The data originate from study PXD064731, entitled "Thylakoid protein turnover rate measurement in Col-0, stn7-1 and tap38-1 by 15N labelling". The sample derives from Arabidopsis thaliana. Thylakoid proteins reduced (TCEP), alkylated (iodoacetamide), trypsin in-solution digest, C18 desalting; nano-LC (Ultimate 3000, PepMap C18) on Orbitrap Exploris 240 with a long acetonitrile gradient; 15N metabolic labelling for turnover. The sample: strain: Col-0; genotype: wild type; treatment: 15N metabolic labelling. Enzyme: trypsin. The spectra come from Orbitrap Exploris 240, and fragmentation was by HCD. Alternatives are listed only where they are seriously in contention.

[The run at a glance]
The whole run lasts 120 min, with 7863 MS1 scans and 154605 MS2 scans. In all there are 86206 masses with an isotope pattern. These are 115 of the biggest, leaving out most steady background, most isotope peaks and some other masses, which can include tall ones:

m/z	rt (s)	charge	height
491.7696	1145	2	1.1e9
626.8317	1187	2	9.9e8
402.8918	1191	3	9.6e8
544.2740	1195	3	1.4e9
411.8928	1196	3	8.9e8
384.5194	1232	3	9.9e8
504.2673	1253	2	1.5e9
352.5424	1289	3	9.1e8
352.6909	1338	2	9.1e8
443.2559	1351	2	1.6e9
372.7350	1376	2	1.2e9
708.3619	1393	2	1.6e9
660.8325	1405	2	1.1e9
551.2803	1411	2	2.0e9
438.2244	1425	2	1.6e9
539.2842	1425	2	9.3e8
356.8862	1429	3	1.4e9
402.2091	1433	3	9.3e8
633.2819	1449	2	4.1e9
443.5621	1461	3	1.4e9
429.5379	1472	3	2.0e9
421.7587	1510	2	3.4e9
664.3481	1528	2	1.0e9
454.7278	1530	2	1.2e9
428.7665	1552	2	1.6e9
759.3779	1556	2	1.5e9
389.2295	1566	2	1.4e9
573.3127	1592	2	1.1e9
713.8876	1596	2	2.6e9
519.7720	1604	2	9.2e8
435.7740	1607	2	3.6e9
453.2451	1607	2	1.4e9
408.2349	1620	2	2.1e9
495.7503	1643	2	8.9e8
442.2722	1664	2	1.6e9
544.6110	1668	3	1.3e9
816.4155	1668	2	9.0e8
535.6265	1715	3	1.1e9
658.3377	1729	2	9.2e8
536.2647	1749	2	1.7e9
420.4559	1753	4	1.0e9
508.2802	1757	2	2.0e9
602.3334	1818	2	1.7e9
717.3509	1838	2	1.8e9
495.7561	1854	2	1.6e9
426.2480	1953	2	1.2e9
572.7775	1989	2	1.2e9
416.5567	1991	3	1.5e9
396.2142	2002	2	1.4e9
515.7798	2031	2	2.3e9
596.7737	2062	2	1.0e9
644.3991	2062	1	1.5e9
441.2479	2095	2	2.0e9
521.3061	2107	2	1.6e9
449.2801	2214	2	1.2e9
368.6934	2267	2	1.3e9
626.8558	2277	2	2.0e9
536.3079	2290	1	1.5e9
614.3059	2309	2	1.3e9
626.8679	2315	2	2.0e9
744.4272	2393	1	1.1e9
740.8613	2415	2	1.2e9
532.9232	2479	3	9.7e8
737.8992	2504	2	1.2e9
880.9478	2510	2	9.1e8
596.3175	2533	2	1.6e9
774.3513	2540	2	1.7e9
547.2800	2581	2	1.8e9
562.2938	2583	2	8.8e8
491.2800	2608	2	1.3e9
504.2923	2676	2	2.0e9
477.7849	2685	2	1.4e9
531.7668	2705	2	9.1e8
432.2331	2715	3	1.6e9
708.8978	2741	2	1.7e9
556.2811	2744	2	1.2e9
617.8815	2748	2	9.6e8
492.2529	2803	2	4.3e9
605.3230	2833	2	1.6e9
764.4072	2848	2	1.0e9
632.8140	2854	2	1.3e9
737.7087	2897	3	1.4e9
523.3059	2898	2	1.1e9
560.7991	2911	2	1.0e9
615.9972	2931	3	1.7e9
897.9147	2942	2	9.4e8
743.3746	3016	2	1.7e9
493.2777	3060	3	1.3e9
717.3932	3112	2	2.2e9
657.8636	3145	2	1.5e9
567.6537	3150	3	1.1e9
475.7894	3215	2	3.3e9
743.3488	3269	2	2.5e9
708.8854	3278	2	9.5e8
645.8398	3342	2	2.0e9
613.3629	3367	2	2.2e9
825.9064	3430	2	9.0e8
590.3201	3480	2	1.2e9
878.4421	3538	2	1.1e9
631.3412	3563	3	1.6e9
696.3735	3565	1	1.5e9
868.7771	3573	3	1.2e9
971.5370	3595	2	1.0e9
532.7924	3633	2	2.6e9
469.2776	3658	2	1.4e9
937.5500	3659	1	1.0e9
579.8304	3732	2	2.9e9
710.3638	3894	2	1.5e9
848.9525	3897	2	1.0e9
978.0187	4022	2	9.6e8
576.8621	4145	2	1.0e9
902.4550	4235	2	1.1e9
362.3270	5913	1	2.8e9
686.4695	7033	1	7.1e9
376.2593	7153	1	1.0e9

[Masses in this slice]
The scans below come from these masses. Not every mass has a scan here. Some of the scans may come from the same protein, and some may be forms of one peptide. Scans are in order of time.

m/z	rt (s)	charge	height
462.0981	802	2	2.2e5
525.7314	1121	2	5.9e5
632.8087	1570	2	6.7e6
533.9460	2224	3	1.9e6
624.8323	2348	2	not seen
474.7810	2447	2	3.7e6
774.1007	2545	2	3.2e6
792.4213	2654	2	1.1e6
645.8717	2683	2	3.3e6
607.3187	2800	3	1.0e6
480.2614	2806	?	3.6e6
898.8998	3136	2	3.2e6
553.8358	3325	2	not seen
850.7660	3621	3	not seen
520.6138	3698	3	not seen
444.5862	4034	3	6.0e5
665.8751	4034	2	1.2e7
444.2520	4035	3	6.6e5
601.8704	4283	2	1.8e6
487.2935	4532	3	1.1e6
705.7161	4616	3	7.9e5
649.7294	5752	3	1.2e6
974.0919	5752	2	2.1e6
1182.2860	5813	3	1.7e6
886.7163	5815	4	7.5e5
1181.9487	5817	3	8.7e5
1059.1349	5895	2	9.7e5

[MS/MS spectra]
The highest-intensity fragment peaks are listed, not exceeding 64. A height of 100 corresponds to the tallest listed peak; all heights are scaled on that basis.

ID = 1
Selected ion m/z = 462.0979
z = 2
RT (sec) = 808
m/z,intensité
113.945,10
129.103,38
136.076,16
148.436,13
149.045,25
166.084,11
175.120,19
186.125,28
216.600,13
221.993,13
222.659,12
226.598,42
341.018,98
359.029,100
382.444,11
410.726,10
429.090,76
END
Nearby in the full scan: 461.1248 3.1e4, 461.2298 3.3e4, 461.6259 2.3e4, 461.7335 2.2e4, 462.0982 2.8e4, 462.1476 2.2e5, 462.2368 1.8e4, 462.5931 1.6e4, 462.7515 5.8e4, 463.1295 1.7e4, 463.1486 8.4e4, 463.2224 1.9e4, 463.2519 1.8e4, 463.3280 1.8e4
Matched peaks: none made
Candidates: no reliable match

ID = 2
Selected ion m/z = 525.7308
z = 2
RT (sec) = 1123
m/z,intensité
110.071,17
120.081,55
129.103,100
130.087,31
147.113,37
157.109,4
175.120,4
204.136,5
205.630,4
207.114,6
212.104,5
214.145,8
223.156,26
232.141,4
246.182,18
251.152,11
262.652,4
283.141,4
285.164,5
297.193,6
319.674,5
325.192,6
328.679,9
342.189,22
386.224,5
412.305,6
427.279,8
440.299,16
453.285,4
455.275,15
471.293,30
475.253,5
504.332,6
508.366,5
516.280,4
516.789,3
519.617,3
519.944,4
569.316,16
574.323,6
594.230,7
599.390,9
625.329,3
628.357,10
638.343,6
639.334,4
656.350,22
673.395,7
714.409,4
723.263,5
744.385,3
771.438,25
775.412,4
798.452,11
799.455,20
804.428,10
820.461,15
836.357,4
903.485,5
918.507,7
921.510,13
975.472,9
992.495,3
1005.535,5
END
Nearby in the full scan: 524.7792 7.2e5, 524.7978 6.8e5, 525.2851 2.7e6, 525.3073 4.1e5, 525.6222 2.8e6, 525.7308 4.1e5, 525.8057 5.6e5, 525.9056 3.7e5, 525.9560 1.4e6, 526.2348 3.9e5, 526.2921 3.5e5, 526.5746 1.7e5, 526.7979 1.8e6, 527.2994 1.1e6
Matched peaks: 175.120 -> y1 | 232.141 -> y2 | 594.230 -> y5 | 723.263 -> y6 | 836.357 -> y7 | 157.109 -> y1-H2O
Candidates:
#1 VDLEC[Carbamidomethyl]SDGR (fairly high)
Probable second peptide in the scan: RGQINSFGDKPGGLK (3+), giving 147.113 -> y1 | 342.189 -> b3 | 455.275 -> b4 | 471.293 -> y5 | 569.316 -> b5 | 599.390 -> y6 | 656.350 -> b6 | 771.438 -> y8 | 918.507 -> y9 | 975.472 -> b9 | 1005.535 -> y10

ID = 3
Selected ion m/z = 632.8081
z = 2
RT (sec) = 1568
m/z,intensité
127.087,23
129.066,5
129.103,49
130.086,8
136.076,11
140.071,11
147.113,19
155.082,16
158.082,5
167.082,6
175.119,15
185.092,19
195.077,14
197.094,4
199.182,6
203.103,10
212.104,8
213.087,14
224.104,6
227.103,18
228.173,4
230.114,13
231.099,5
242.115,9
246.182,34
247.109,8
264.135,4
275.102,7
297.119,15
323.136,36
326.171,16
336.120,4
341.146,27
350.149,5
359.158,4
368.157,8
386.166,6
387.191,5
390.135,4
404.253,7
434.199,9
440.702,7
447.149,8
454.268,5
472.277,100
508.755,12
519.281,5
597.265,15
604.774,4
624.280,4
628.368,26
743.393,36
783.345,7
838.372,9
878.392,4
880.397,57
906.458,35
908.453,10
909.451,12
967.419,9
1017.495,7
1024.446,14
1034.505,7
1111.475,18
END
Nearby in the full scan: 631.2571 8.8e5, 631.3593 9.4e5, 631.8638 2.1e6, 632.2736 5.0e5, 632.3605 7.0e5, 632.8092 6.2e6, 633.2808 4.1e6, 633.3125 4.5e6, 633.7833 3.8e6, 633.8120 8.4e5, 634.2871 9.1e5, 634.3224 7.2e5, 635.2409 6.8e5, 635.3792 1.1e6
Matched peaks: 147.113 -> y1 | 246.182 -> y2 | 472.277 -> y4 | 628.368 -> y6 | 743.393 -> y7 | 906.458 -> y8 | 231.099 -> b2 | 359.158 -> b3 | 129.103 -> y1-H2O | 130.086 -> y1-NH3 | 228.173 -> y2-H2O | 454.268 -> y4-H2O | 1017.495 -> y9-NH3 | 508.755 -> y9-H2O^2 | 213.087 -> b2-H2O | 341.146 -> b3-H2O | 203.103 -> a2 | 326.171 -> internal VPE | 336.120 -> internal YDG | 136.076 -> imm Y
Candidates:
#1 ETQYDGVPEVK (high)
Probable second peptide in the scan: GPSGSPWYGSDR (2+), giving 155.082 -> b2 | 175.119 -> y1 | 242.115 -> b3 | 386.166 -> b5 | 434.199 -> y4 | 597.265 -> y5 | 783.345 -> y6 | 880.397 -> y7 | 1024.446 -> y9

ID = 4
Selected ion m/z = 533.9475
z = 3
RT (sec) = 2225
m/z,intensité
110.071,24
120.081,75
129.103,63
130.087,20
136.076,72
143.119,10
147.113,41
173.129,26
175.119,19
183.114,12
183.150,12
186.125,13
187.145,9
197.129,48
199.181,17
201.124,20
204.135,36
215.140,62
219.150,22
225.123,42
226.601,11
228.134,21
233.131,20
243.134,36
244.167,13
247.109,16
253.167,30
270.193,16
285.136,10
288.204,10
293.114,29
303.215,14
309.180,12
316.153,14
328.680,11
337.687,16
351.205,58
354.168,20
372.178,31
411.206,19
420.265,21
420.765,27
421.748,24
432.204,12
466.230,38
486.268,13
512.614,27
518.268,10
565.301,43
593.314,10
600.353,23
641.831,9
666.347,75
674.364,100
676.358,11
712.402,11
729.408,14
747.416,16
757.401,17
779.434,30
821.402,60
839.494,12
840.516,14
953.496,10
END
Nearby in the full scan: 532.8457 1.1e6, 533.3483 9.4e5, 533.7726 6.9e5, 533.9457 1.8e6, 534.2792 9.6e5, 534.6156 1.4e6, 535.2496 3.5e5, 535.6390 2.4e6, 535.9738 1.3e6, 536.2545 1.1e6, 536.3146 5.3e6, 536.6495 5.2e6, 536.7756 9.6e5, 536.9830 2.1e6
Matched peaks: 147.113 -> y1 | 204.135 -> y2 | 351.205 -> y3 | 466.230 -> y4 | 565.301 -> y5 | 666.347 -> y6 | 779.434 -> y7 | 270.193 -> b2 | 674.364 -> b6 | 337.687 -> b6^2 | 821.402 -> b7 | 411.206 -> b7^2 | 518.268 -> b9^2 | 129.103 -> y1-H2O | 130.087 -> y1-NH3 | 186.125 -> y2-H2O | 253.167 -> b2-NH3 | 175.119 -> b3-H2O^2 | 328.680 -> b6-H2O^2 | 757.401 -> b7-CH4SO | 512.614 -> precursor-CH4SO^3 | 173.129 -> internal TV-CO | 183.114 -> internal TV-H2O | 187.145 -> internal IT-CO | 197.129 -> internal IT-H2O | 201.124 -> internal TV | 215.140 -> internal IT | 316.153 -> internal TVD | 120.081 -> imm F | 136.076 -> imm Y
Candidates:
#1 LRPYSGM[Oxidation]ITVDFGK (high)

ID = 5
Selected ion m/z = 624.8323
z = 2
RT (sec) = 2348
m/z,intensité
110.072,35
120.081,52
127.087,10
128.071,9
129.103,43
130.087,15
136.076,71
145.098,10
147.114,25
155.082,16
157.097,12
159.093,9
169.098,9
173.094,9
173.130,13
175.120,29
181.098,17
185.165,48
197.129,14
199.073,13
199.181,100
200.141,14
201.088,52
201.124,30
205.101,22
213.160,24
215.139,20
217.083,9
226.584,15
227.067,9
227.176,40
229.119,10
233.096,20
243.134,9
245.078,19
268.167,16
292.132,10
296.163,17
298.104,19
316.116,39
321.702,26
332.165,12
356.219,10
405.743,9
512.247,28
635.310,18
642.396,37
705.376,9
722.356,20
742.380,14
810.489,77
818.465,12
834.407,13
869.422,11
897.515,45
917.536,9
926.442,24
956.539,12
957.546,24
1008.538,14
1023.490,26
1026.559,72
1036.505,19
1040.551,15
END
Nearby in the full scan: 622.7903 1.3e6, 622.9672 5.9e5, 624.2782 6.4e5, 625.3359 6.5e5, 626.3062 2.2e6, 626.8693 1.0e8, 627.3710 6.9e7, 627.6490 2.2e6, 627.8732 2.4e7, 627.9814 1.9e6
Matched peaks: 147.114 -> y1 | 834.407 -> y7 | 1036.505 -> y9 | 213.160 -> b2 | 129.103 -> y1-H2O | 130.087 -> y1-NH3 | 185.165 -> a2 | 159.093 -> imm W
Candidates:
#1 VLTTSWIDGEK (fairly high)

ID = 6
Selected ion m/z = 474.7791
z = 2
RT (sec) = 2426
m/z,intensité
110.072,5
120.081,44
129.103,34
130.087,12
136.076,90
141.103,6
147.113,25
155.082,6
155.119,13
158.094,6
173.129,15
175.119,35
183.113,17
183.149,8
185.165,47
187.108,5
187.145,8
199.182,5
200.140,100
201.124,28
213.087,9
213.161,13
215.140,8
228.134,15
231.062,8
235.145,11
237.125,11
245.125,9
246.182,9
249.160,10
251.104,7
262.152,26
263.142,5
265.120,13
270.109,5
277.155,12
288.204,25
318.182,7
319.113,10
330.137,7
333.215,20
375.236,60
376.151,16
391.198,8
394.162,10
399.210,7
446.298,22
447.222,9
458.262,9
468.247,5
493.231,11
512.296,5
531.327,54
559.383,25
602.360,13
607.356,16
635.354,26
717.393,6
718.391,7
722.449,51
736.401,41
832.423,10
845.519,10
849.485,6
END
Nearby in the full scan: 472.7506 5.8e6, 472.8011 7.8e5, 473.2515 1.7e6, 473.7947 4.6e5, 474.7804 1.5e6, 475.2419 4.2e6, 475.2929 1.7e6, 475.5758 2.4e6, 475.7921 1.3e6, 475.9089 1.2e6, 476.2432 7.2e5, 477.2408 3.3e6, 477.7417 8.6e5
Matched peaks: 175.119 -> y1 | 607.356 -> y5 | 736.401 -> y6 | 849.485 -> y7 | 213.161 -> b2 | 602.360 -> b5 | 158.094 -> y1-NH3 | 718.391 -> y6-H2O | 185.165 -> a2 | 120.081 -> imm F
Candidates:
#1 VIEFLTAR (high)

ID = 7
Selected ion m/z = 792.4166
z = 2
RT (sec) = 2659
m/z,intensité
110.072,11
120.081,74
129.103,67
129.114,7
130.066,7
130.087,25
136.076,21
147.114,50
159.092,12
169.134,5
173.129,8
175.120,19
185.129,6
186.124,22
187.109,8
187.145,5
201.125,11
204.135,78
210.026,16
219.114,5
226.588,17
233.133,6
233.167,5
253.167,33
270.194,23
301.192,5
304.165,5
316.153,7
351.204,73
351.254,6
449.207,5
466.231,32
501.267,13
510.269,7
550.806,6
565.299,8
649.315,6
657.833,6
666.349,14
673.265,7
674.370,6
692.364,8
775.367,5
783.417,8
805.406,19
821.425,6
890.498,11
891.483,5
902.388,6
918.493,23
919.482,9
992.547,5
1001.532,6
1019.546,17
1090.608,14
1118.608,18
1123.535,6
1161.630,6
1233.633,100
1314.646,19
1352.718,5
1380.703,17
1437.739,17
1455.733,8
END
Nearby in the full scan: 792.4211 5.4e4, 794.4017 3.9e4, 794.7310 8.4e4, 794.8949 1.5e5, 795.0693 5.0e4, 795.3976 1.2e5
Relative to scan 4, this peptide measures about 16.00 Da lighter. The peaks in common include scan 4's b2, b6, y1, y2, y3, y4, y5 and y6. Shifted by that mass, divided by the ion's charge: scan 4's b7 to 805.406, b9^2 to 510.269.
Matched peaks: 147.114 -> y1 | 204.135 -> y2 | 351.204 -> y3 | 466.231 -> y4 | 565.299 -> y5 | 666.349 -> y6 | 1314.646 -> y12 | 657.833 -> y12^2 | 270.194 -> b2 | 674.370 -> b6 | 805.406 -> b7 | 918.493 -> b8 | 1019.546 -> b9 | 510.269 -> b9^2 | 1118.608 -> b10 | 1233.633 -> b11 | 1380.703 -> b12 | 1437.739 -> b13 | 129.103 -> y1-H2O | 130.087 -> y1-NH3 | 186.124 -> y2-H2O | 187.109 -> y2-NH3 | 449.207 -> y4-NH3 | 649.315 -> y6-NH3 | 253.167 -> b2-NH3 | 1001.532 -> b9-H2O | 501.267 -> b9-H2O^2 | 550.806 -> b10-H2O^2 | 890.498 -> a8 | 1090.608 -> a10 | 1352.718 -> a12 | 783.417 -> precursor-H2O^2 | 173.129 -> internal TV-CO | 201.125 -> internal TV | 316.153 -> internal TVD | 120.081 -> imm F | 129.114 -> imm R | 136.076 -> imm Y
Candidates:
#1 LRPYSGMITVDFGK (high)

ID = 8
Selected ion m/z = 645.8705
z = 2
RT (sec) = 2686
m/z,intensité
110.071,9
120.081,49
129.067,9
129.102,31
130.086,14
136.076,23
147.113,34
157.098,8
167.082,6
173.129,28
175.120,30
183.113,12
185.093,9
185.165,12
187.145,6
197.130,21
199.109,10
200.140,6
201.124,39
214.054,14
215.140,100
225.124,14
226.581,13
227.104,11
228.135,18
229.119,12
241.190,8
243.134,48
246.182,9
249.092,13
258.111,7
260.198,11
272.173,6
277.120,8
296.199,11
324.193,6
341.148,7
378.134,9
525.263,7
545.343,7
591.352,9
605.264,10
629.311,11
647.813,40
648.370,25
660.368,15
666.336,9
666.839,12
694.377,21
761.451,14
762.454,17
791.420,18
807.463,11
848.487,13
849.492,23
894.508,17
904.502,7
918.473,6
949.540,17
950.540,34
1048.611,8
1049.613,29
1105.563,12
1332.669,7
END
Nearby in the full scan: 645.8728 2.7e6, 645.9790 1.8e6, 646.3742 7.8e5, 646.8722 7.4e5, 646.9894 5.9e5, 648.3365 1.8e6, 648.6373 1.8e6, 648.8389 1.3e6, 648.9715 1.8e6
Matched peaks: 147.113 -> y1 | 260.198 -> y2 | 591.352 -> y5 | 648.370 -> y6 | 761.451 -> y7 | 848.487 -> y8 | 949.540 -> y9 | 1048.611 -> y10 | 243.134 -> b2 | 129.102 -> y1-H2O | 130.086 -> y1-NH3 | 225.124 -> b2-H2O | 324.193 -> b3-H2O | 215.140 -> a2 | 136.076 -> imm Y
Candidates:
#1 EIVTSLGPAYIK (high)

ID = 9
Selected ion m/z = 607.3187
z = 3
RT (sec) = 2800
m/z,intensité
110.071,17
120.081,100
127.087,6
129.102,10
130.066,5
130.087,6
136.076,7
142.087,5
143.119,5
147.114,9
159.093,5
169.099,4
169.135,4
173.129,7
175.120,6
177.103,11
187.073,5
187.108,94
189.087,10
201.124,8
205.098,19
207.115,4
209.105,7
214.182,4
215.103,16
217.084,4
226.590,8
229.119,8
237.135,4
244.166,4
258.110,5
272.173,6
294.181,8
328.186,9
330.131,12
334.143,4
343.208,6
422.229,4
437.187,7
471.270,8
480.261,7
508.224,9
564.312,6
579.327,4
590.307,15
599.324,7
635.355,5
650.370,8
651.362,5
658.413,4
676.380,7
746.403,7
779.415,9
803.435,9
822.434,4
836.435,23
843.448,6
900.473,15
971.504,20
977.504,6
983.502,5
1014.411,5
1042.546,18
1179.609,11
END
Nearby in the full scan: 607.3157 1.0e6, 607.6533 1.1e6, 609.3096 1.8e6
Matched peaks: 175.120 -> y1 | 272.173 -> y2 | 343.208 -> y3 | 471.270 -> y4 | 599.324 -> y5 | 746.403 -> y6 | 843.448 -> y7 | 422.229 -> y7^2 | 900.473 -> y8 | 971.504 -> y9 | 1042.546 -> y10 | 1179.609 -> y11 | 590.307 -> y11^2 | 803.435 -> y15^2 | 215.103 -> b2 | 330.131 -> b3 | 977.504 -> b10 | 187.108 -> a2 | 169.099 -> internal AP | 201.124 -> internal DL-CO | 209.105 -> internal HA | 229.119 -> internal DL | 237.135 -> internal VH | 328.186 -> internal VDL | 110.071 -> imm H | 120.081 -> imm F
Candidates:
#1 DVDLVVHAAGPFQQAPR (high)

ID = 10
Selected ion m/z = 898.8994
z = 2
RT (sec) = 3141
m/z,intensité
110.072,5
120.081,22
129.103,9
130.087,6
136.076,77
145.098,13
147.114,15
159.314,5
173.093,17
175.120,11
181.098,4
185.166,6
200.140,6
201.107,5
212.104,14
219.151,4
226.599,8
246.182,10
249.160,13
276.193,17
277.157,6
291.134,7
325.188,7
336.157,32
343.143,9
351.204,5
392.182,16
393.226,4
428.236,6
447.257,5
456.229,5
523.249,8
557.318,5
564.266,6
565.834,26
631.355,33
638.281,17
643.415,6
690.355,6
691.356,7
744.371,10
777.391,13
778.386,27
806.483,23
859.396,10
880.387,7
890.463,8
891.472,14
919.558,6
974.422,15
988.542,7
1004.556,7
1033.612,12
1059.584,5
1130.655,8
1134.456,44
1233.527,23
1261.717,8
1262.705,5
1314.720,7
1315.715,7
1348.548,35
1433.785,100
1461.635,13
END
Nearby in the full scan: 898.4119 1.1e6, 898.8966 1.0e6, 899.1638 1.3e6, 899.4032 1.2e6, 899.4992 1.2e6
Matched peaks: 175.120 -> y1 | 393.226 -> y3 | 744.371 -> y6 | 859.396 -> y7 | 974.422 -> y8 | 1134.456 -> y9 | 1233.527 -> y10 | 1348.548 -> y11 | 1461.635 -> y12 | 173.093 -> b2 | 336.157 -> b3 | 564.266 -> b5 | 145.098 -> a2 | 392.182 -> internal YLD | 120.081 -> imm F | 136.076 -> imm Y
Candidates:
#1 TAYLDVC[Carbamidomethyl]DDTSYAFR (high)

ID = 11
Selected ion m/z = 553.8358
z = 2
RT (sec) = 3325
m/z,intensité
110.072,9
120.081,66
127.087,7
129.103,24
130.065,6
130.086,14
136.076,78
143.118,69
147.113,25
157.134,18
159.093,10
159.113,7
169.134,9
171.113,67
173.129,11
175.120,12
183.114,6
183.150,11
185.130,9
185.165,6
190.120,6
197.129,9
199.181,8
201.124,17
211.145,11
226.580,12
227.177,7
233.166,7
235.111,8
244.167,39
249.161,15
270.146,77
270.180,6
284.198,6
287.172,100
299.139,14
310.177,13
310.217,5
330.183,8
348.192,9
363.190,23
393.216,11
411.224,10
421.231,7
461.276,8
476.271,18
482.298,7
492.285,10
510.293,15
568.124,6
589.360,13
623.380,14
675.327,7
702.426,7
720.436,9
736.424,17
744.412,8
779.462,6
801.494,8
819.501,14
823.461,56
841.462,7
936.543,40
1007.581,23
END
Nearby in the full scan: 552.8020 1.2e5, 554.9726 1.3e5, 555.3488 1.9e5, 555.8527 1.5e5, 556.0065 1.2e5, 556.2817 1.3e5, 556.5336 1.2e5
Matched peaks: 147.113 -> y1 | 363.190 -> y3 | 476.271 -> y4 | 589.360 -> y5 | 736.424 -> y6 | 823.461 -> y7 | 936.543 -> y8 | 1007.581 -> y9 | 171.113 -> b2 | 284.198 -> b3 | 129.103 -> y1-H2O | 130.086 -> y1-NH3 | 143.118 -> a2 | 330.183 -> internal LSF-H2O | 348.192 -> internal LSF | 461.276 -> internal LSFL | 120.081 -> imm F
Candidates:
#1 VALSFLLSEK (fairly high)

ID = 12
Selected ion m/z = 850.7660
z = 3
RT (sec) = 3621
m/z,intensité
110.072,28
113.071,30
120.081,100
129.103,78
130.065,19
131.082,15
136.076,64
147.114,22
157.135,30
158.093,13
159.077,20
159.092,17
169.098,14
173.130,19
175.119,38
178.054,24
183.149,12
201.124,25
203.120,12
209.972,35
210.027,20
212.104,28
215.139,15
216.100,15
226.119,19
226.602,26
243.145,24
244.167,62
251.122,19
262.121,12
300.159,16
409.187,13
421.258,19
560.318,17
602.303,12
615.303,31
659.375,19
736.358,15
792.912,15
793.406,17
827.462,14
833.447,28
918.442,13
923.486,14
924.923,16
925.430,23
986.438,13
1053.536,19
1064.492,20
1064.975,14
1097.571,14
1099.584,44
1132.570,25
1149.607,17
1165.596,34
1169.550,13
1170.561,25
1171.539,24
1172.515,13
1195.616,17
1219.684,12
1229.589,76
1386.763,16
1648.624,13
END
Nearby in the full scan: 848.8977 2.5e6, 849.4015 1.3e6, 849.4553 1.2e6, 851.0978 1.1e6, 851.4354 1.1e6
Matched peaks: 147.114 -> y1 | 244.167 -> y2 | 1229.589 -> y10 | 615.303 -> y10^2 | 736.358 -> y12^2 | 792.912 -> y13^2 | 1053.536 -> y17^2 | 1132.570 -> y19^2 | 159.077 -> b2 | 129.103 -> y1-H2O | 1165.596 -> y10-CH4SO | 131.082 -> a2 | 409.187 -> internal FNF | 120.081 -> imm F | 159.092 -> imm W
Candidates:
#1 ASQGTFNFILNKPPWM[Oxidation]VETEPK (fairly high)

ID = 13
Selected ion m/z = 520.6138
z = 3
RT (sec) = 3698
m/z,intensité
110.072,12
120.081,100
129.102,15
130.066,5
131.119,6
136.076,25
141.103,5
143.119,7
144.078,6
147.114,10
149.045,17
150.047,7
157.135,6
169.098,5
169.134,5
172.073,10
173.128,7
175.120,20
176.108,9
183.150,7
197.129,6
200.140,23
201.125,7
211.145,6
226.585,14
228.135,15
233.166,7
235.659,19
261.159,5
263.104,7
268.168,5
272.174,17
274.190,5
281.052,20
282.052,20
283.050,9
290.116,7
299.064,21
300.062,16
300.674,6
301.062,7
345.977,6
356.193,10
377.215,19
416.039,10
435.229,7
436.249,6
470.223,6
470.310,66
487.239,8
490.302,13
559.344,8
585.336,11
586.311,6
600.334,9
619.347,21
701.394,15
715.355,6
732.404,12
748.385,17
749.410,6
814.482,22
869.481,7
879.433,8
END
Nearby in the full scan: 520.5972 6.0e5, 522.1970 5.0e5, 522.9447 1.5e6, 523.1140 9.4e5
Matched peaks: 175.120 -> y1 | 274.190 -> y2 | 470.310 -> y4 | 235.659 -> y4^2 | 585.336 -> y5 | 732.404 -> y6 | 228.135 -> b2 | 356.193 -> b3 | 487.239 -> b4 | 586.311 -> b5 | 715.355 -> b6 | 200.140 -> a2 | 120.081 -> imm F
Candidates:
#1 VQQMVELFDPVVR (high)
Probable second peptide in the scan: FTYGLVMEEITTR (3+), giving 377.215 -> y3 | 490.302 -> y4 | 619.347 -> y5 | 748.385 -> y6 | 879.433 -> y7

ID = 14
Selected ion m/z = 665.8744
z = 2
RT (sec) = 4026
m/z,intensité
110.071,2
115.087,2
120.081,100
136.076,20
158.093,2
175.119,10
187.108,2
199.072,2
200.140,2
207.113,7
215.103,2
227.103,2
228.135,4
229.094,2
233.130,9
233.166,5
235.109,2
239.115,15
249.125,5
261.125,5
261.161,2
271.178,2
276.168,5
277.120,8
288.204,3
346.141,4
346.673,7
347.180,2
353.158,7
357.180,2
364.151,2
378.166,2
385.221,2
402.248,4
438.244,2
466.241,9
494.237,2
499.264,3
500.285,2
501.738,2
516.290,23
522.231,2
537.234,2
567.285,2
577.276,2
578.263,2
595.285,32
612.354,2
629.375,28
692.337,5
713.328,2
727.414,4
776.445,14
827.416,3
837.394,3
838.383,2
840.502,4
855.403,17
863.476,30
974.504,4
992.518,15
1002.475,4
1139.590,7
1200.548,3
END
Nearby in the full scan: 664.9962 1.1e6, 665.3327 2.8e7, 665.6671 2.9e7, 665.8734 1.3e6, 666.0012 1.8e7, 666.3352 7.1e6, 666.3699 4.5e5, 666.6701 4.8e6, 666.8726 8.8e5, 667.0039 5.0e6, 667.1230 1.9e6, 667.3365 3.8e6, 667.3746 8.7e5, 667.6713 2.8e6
Matched peaks: 175.119 -> y1 | 500.285 -> y4 | 727.414 -> y6 | 840.502 -> y7 | 215.103 -> b2 | 378.166 -> b3 | 158.093 -> y1-NH3 | 385.221 -> y3-H2O | 187.108 -> a2 | 136.076 -> imm Y
Candidates:
#1 DVYLLNLPEVR (fairly high)
Probable second peptide in the scan: THNLEPYFESFINNLR (3+), giving 239.115 -> b2 | 288.204 -> y2 | 353.158 -> b3 | 402.248 -> y3 | 466.241 -> b4 | 516.290 -> y4 | 595.285 -> b5 | 629.375 -> y5 | 692.337 -> b6 | 776.445 -> y6 | 855.403 -> b7 | 863.476 -> y7 | 992.518 -> y8 | 1002.475 -> b8 | 1139.590 -> y9

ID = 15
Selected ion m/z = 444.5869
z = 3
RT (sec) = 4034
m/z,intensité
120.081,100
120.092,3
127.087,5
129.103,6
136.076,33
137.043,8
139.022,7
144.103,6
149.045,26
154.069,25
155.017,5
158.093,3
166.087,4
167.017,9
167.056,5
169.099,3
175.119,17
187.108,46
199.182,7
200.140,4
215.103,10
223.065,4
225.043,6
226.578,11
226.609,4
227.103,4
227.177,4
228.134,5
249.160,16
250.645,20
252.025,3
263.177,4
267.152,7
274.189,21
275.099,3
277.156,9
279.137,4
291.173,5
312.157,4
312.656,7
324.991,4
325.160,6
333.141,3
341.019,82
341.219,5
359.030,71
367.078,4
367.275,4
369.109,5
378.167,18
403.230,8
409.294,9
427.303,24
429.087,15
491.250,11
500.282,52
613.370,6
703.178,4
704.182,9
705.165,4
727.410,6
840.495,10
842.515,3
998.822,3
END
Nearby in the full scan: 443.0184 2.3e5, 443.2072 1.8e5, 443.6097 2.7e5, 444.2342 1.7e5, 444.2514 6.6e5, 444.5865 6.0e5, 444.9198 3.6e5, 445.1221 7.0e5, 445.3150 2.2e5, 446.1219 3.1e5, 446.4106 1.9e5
Matched peaks: 175.119 -> y1 | 274.189 -> y2 | 403.230 -> y3 | 500.282 -> y4 | 250.645 -> y4^2 | 613.370 -> y5 | 727.410 -> y6 | 840.495 -> y7 | 215.103 -> b2 | 378.167 -> b3 | 491.250 -> b4 | 158.093 -> y1-NH3 | 187.108 -> a2 | 341.219 -> internal LLN | 136.076 -> imm Y
Candidates:
#1 DVYLLNLPEVR picked at isotope +1 (high)

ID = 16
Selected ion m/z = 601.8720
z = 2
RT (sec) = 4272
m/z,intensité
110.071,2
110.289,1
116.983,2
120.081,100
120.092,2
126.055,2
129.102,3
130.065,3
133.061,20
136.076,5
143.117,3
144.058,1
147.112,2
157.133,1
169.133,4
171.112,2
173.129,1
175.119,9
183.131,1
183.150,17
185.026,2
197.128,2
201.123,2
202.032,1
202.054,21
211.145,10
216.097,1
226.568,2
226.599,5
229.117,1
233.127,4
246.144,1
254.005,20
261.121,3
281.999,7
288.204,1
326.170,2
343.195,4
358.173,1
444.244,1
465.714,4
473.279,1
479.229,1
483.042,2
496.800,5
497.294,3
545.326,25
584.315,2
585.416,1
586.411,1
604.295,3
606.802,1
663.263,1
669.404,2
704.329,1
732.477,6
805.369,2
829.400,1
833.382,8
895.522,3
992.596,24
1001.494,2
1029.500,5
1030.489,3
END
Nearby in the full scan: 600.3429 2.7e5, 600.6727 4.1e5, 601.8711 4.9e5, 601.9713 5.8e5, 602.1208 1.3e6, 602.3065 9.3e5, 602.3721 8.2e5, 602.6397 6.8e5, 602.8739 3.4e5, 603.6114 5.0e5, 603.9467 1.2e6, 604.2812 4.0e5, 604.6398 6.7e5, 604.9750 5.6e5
Matched peaks: 175.119 -> y1 | 288.204 -> y2 | 732.477 -> y6 | 992.596 -> y8 | 496.800 -> y8^2 | 545.326 -> y9^2 | 211.145 -> b2 | 183.150 -> a2 | 233.127 -> internal PY-CO | 261.121 -> internal PY | 479.229 -> internal PYFA | 120.081 -> imm F | 136.076 -> imm Y
Candidates:
#1 IPPYFALIIR (high)

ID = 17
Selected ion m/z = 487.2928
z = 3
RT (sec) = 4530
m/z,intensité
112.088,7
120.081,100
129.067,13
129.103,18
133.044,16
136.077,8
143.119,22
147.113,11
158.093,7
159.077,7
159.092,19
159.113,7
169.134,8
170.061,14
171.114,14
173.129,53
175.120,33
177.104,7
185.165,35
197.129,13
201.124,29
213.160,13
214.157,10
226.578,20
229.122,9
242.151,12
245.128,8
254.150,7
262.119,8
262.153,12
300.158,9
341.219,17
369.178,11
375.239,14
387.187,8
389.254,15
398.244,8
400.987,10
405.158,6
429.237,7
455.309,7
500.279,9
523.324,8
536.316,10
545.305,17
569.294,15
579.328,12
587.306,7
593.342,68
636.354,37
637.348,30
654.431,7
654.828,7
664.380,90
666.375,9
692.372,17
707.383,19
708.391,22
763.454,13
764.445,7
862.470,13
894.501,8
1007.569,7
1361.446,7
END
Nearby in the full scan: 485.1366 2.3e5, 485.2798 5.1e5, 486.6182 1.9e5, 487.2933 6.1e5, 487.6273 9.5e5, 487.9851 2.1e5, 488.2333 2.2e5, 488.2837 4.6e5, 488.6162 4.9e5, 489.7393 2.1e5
Matched peaks: 175.120 -> y1 | 262.153 -> y2 | 375.239 -> y3 | 579.328 -> y5 | 636.354 -> y6 | 707.383 -> y7 | 213.160 -> b2 | 341.219 -> b3 | 654.431 -> b6 | 158.093 -> y1-NH3 | 245.128 -> y2-NH3 | 185.165 -> a2 | 262.119 -> internal GGF | 112.088 -> imm R-NH3 | 120.081 -> imm F
Candidates:
#1 VIQLLSVAGGFLSR (high)

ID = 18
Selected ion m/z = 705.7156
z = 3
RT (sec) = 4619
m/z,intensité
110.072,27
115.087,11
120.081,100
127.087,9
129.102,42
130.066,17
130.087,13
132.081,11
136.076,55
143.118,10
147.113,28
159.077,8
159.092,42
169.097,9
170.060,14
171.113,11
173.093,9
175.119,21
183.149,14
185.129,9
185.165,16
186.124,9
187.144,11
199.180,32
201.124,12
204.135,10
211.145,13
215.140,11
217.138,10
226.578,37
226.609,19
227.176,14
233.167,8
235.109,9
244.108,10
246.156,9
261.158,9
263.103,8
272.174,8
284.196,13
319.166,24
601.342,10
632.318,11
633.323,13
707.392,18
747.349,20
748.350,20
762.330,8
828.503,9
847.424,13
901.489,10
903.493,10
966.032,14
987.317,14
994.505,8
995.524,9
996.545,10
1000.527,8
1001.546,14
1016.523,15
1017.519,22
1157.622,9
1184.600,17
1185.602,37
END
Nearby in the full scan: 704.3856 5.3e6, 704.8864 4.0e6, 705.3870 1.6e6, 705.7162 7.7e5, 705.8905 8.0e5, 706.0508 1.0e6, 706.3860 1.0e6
Matched peaks: 175.119 -> y1 | 246.156 -> y2 | 632.318 -> y5 | 747.349 -> y6 | 1016.523 -> y9 | 901.489 -> b8 | 120.081 -> imm F | 159.092 -> imm W
Candidates:
#1 KFPQVSVDVVGLVDEWAAR (fairly high)

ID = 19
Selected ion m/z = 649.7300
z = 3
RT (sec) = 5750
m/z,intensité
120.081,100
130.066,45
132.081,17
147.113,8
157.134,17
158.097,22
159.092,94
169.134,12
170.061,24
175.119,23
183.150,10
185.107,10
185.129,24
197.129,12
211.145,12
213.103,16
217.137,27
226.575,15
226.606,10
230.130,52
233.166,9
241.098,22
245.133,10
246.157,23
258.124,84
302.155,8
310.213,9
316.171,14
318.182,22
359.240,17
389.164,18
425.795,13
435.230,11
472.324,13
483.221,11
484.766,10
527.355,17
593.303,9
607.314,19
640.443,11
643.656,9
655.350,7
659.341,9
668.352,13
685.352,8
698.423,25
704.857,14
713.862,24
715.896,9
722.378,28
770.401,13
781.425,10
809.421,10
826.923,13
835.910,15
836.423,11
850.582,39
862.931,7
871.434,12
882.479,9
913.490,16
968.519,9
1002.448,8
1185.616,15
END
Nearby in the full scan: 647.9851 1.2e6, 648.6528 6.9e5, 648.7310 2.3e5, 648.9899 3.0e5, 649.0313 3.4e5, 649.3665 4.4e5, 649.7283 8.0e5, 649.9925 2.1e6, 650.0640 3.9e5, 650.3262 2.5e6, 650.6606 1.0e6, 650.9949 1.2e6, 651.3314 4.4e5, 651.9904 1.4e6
Matched peaks: 147.113 -> y1 | 527.355 -> y5 | 640.443 -> y6 | 850.582 -> y8 | 425.795 -> y8^2 | 318.182 -> b3 | 913.490 -> b9 | 781.425 -> b8-H2O | 120.081 -> imm F
Candidates:
#1 LGFIPDGVNLAPILPVLAK (fairly high)

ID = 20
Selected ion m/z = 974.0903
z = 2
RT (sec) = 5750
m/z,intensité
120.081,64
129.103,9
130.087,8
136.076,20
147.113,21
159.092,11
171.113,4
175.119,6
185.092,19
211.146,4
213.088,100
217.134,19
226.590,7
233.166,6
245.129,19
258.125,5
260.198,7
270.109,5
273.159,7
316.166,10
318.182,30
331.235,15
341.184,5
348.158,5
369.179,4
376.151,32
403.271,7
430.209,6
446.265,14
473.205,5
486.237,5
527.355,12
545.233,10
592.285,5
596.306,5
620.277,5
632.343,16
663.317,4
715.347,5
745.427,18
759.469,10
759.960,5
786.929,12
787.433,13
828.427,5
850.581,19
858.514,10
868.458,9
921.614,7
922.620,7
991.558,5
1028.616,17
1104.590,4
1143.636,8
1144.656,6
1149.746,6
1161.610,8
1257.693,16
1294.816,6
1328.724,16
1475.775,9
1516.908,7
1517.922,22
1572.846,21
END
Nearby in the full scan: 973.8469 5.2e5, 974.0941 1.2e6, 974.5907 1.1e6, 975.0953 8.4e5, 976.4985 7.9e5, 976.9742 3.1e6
Same neutral mass as scan 19, at another charge and at about the same time. Shared peaks include that scan's b3, y1, y5 and y8.
Matched peaks: 147.113 -> y1 | 331.235 -> y3 | 527.355 -> y5 | 850.581 -> y8 | 921.614 -> y9 | 1516.908 -> y15 | 171.113 -> b2 | 318.182 -> b3 | 129.103 -> y1-H2O | 130.087 -> y1-NH3 | 270.109 -> internal PDG | 369.179 -> internal PDGV | 596.306 -> internal PDGVNL | 120.081 -> imm F | 922.620 -> y9+i
Candidates:
#1 LGFIPDGVNLAPILPVLAK (fairly high)

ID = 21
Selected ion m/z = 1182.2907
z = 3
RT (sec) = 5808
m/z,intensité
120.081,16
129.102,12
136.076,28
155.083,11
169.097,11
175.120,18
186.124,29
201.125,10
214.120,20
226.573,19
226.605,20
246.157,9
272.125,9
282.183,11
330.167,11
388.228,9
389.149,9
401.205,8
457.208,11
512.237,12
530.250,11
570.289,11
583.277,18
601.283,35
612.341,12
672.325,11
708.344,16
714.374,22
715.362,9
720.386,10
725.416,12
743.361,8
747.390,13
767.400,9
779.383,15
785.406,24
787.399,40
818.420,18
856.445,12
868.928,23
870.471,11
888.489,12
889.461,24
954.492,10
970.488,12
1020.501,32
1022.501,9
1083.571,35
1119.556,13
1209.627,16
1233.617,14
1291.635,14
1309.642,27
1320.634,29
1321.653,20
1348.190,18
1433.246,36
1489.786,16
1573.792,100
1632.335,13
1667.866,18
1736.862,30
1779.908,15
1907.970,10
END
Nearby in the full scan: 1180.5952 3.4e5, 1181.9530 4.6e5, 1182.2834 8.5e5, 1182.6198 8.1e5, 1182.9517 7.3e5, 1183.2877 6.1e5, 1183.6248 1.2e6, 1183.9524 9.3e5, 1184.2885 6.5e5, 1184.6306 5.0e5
Matched peaks: 175.120 -> y1 | 246.157 -> y2 | 388.228 -> y4 | 747.390 -> y7 | 818.420 -> y8 | 889.461 -> y9 | 1020.501 -> y10 | 1119.556 -> y11 | 1233.617 -> y12 | 1320.634 -> y13 | 1573.792 -> y16 | 787.399 -> y16^2 | 1736.862 -> y17 | 868.928 -> y17^2 | 201.125 -> b2 | 330.167 -> b3 | 401.205 -> b4 | 530.250 -> b5 | 601.283 -> b6 | 714.374 -> b7 | 785.406 -> b8 | 856.445 -> b9 | 970.488 -> b10 | 1083.571 -> b11 | 512.237 -> b5-H2O | 583.277 -> b6-H2O | 767.400 -> b8-H2O | 155.083 -> internal PG | 169.097 -> internal PA | 186.124 -> internal NV-CO | 214.120 -> internal NV | 272.125 -> internal AEA | 282.183 -> internal IPA | 136.076 -> imm Y
Candidates:
#1 SLEAEAIAANIPALTTAGIYPGVSNVMAAEMVAAAR picked at isotope +1 (high)

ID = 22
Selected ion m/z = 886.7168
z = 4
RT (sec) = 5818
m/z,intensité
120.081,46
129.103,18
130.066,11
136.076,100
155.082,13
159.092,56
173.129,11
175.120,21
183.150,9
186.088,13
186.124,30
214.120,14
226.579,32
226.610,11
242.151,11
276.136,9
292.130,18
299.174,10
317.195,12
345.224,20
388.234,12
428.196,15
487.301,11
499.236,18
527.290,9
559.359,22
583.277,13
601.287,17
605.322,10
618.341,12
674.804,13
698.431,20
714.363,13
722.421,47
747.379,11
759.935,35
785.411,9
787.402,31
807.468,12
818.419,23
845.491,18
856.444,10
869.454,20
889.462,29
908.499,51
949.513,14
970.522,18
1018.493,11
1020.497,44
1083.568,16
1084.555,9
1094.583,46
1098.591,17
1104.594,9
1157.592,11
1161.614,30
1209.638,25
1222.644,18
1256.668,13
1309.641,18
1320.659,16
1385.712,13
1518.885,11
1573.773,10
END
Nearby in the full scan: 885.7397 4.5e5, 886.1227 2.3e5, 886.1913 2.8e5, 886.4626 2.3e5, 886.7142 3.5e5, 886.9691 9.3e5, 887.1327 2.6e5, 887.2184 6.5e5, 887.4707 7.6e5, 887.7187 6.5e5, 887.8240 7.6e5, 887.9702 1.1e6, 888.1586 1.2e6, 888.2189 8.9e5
Matched peaks: 175.120 -> y1 | 317.195 -> y3 | 388.234 -> y4 | 487.301 -> y5 | 618.341 -> y6 | 747.379 -> y7 | 818.419 -> y8 | 889.462 -> y9 | 1020.497 -> y10 | 1320.659 -> y13 | 1573.773 -> y16 | 787.402 -> y16^2 | 601.287 -> b6 | 714.363 -> b7 | 785.411 -> b8 | 856.444 -> b9 | 1083.568 -> b11 | 583.277 -> b6-H2O | 173.129 -> a2 | 214.120 -> internal AAA | 242.151 -> internal AGI | 299.174 -> internal ANI | 136.076 -> imm Y
Candidates:
#1 SLEAEAIAANIPALTTAGIYPGVSNVMAAEMVAAAR (fairly high)

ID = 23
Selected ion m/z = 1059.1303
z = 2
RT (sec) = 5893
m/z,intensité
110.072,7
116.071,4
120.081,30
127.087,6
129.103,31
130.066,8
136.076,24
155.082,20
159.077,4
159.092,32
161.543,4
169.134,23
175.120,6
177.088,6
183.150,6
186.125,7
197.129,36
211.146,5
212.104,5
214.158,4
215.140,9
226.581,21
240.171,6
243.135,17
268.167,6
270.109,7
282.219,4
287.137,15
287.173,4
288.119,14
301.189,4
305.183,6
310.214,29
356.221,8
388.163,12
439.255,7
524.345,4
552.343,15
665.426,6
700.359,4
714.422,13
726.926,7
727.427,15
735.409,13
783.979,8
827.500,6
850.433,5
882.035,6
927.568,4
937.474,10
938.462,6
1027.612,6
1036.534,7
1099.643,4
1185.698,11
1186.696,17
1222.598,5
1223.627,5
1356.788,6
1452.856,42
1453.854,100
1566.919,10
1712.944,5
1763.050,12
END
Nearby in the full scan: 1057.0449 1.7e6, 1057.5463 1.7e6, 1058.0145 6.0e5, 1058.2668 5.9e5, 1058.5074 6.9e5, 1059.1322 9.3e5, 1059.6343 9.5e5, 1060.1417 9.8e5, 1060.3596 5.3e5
Matched peaks: 175.120 -> y1 | 714.422 -> y6 | 827.500 -> y7 | 1027.612 -> y9 | 1185.698 -> y11 | 1452.856 -> y14 | 726.926 -> y14^2 | 243.135 -> b2 | 356.221 -> b3 | 552.343 -> b5 | 665.426 -> b6 | 215.140 -> a2 | 524.345 -> a5
Candidates:
#1 ELLPVLPGISATVLPEILSR (fairly high)

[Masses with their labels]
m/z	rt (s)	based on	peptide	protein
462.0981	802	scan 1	not assigned	-
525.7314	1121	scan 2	VDLEC[Carbamidomethyl]SDGR	At1g50450/F11F12_20 (Q94BZ0)
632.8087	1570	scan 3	ETQYDGVPEVK	At1g50450/F11F12_20 (Q94BZ0)
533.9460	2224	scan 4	LRPYSGM[Oxidation]ITVDFGK	At1g50450/F11F12_20 (Q94BZ0)
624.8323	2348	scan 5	VLTTSWIDGEK	Protein kinase domain-containing protein (A0A384KHA5)
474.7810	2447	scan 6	VIEFLTAR	Protein kinase domain-containing protein (A0A384KHA5)
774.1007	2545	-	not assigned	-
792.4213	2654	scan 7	LRPYSGMITVDFGK	At1g50450/F11F12_20 (Q94BZ0)
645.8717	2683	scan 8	EIVTSLGPAYIK	Protein kinase domain-containing protein (A0A384KHA5)
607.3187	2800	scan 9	DVDLVVHAAGPFQQAPR	At1g50450/F11F12_20 (Q94BZ0)
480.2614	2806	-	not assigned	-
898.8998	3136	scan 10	TAYLDVC[Carbamidomethyl]DDTSYAFR	At1g50450/F11F12_20 (Q94BZ0)
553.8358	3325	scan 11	VALSFLLSEK	Protein kinase domain-containing protein (A0A384KHA5)
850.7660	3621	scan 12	ASQGTFNFILNKPPWM[Oxidation]VETEPK	At1g50450/F11F12_20 (Q94BZ0)
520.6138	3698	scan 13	VQQMVELFDPVVR	At1g50450/F11F12_20 (Q94BZ0)
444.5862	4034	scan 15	DVYLLNLPEVR picked at isotope +1	At1g50450/F11F12_20 (Q94BZ0)
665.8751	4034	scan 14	DVYLLNLPEVR	At1g50450/F11F12_20 (Q94BZ0)
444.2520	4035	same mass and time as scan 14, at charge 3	DVYLLNLPEVR	At1g50450/F11F12_20 (Q94BZ0)
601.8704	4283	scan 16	IPPYFALIIR	Protein kinase domain-containing protein (A0A384KHA5)
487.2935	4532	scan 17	VIQLLSVAGGFLSR	Protein kinase domain-containing protein (A0A384KHA5)
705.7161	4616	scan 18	KFPQVSVDVVGLVDEWAAR	Protein kinase domain-containing protein (A0A384KHA5)
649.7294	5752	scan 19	LGFIPDGVNLAPILPVLAK	Protein kinase domain-containing protein (A0A384KHA5)
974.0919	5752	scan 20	LGFIPDGVNLAPILPVLAK	Protein kinase domain-containing protein (A0A384KHA5)
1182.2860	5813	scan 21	SLEAEAIAANIPALTTAGIYPGVSNVMAAEMVAAAR picked at isotope +1	At1g50450/F11F12_20 (Q94BZ0)
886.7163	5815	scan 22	SLEAEAIAANIPALTTAGIYPGVSNVMAAEMVAAAR	At1g50450/F11F12_20 (Q94BZ0)
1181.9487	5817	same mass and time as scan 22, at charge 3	SLEAEAIAANIPALTTAGIYPGVSNVMAAEMVAAAR	At1g50450/F11F12_20 (Q94BZ0)
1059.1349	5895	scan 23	ELLPVLPGISATVLPEILSR	Protein kinase domain-containing protein (A0A384KHA5)

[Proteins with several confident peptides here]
- Scans 2, 3, 4, 7, 9, 10, 12, 13, 14, 15, 21 and 22: 9 peptides of At1g50450/F11F12_20 (At1g50450, Q94BZ0). These scans cover residues 21-31, 107-123, 135-149, 152-187, 236-249, 255-265, 309-321, 335-343 and 399-420 of its 428 residues.
- Scans 5, 6, 8, 11, 16, 17, 18, 19, 20 and 23: 9 peptides of Protein kinase domain-containing protein (At3g24190, A0A384KHA5). These scans cover residues 161-174, 197-208, 316-334, 376-386, 474-492, 526-535, 651-660, 733-740 and 759-778 of its 793 residues.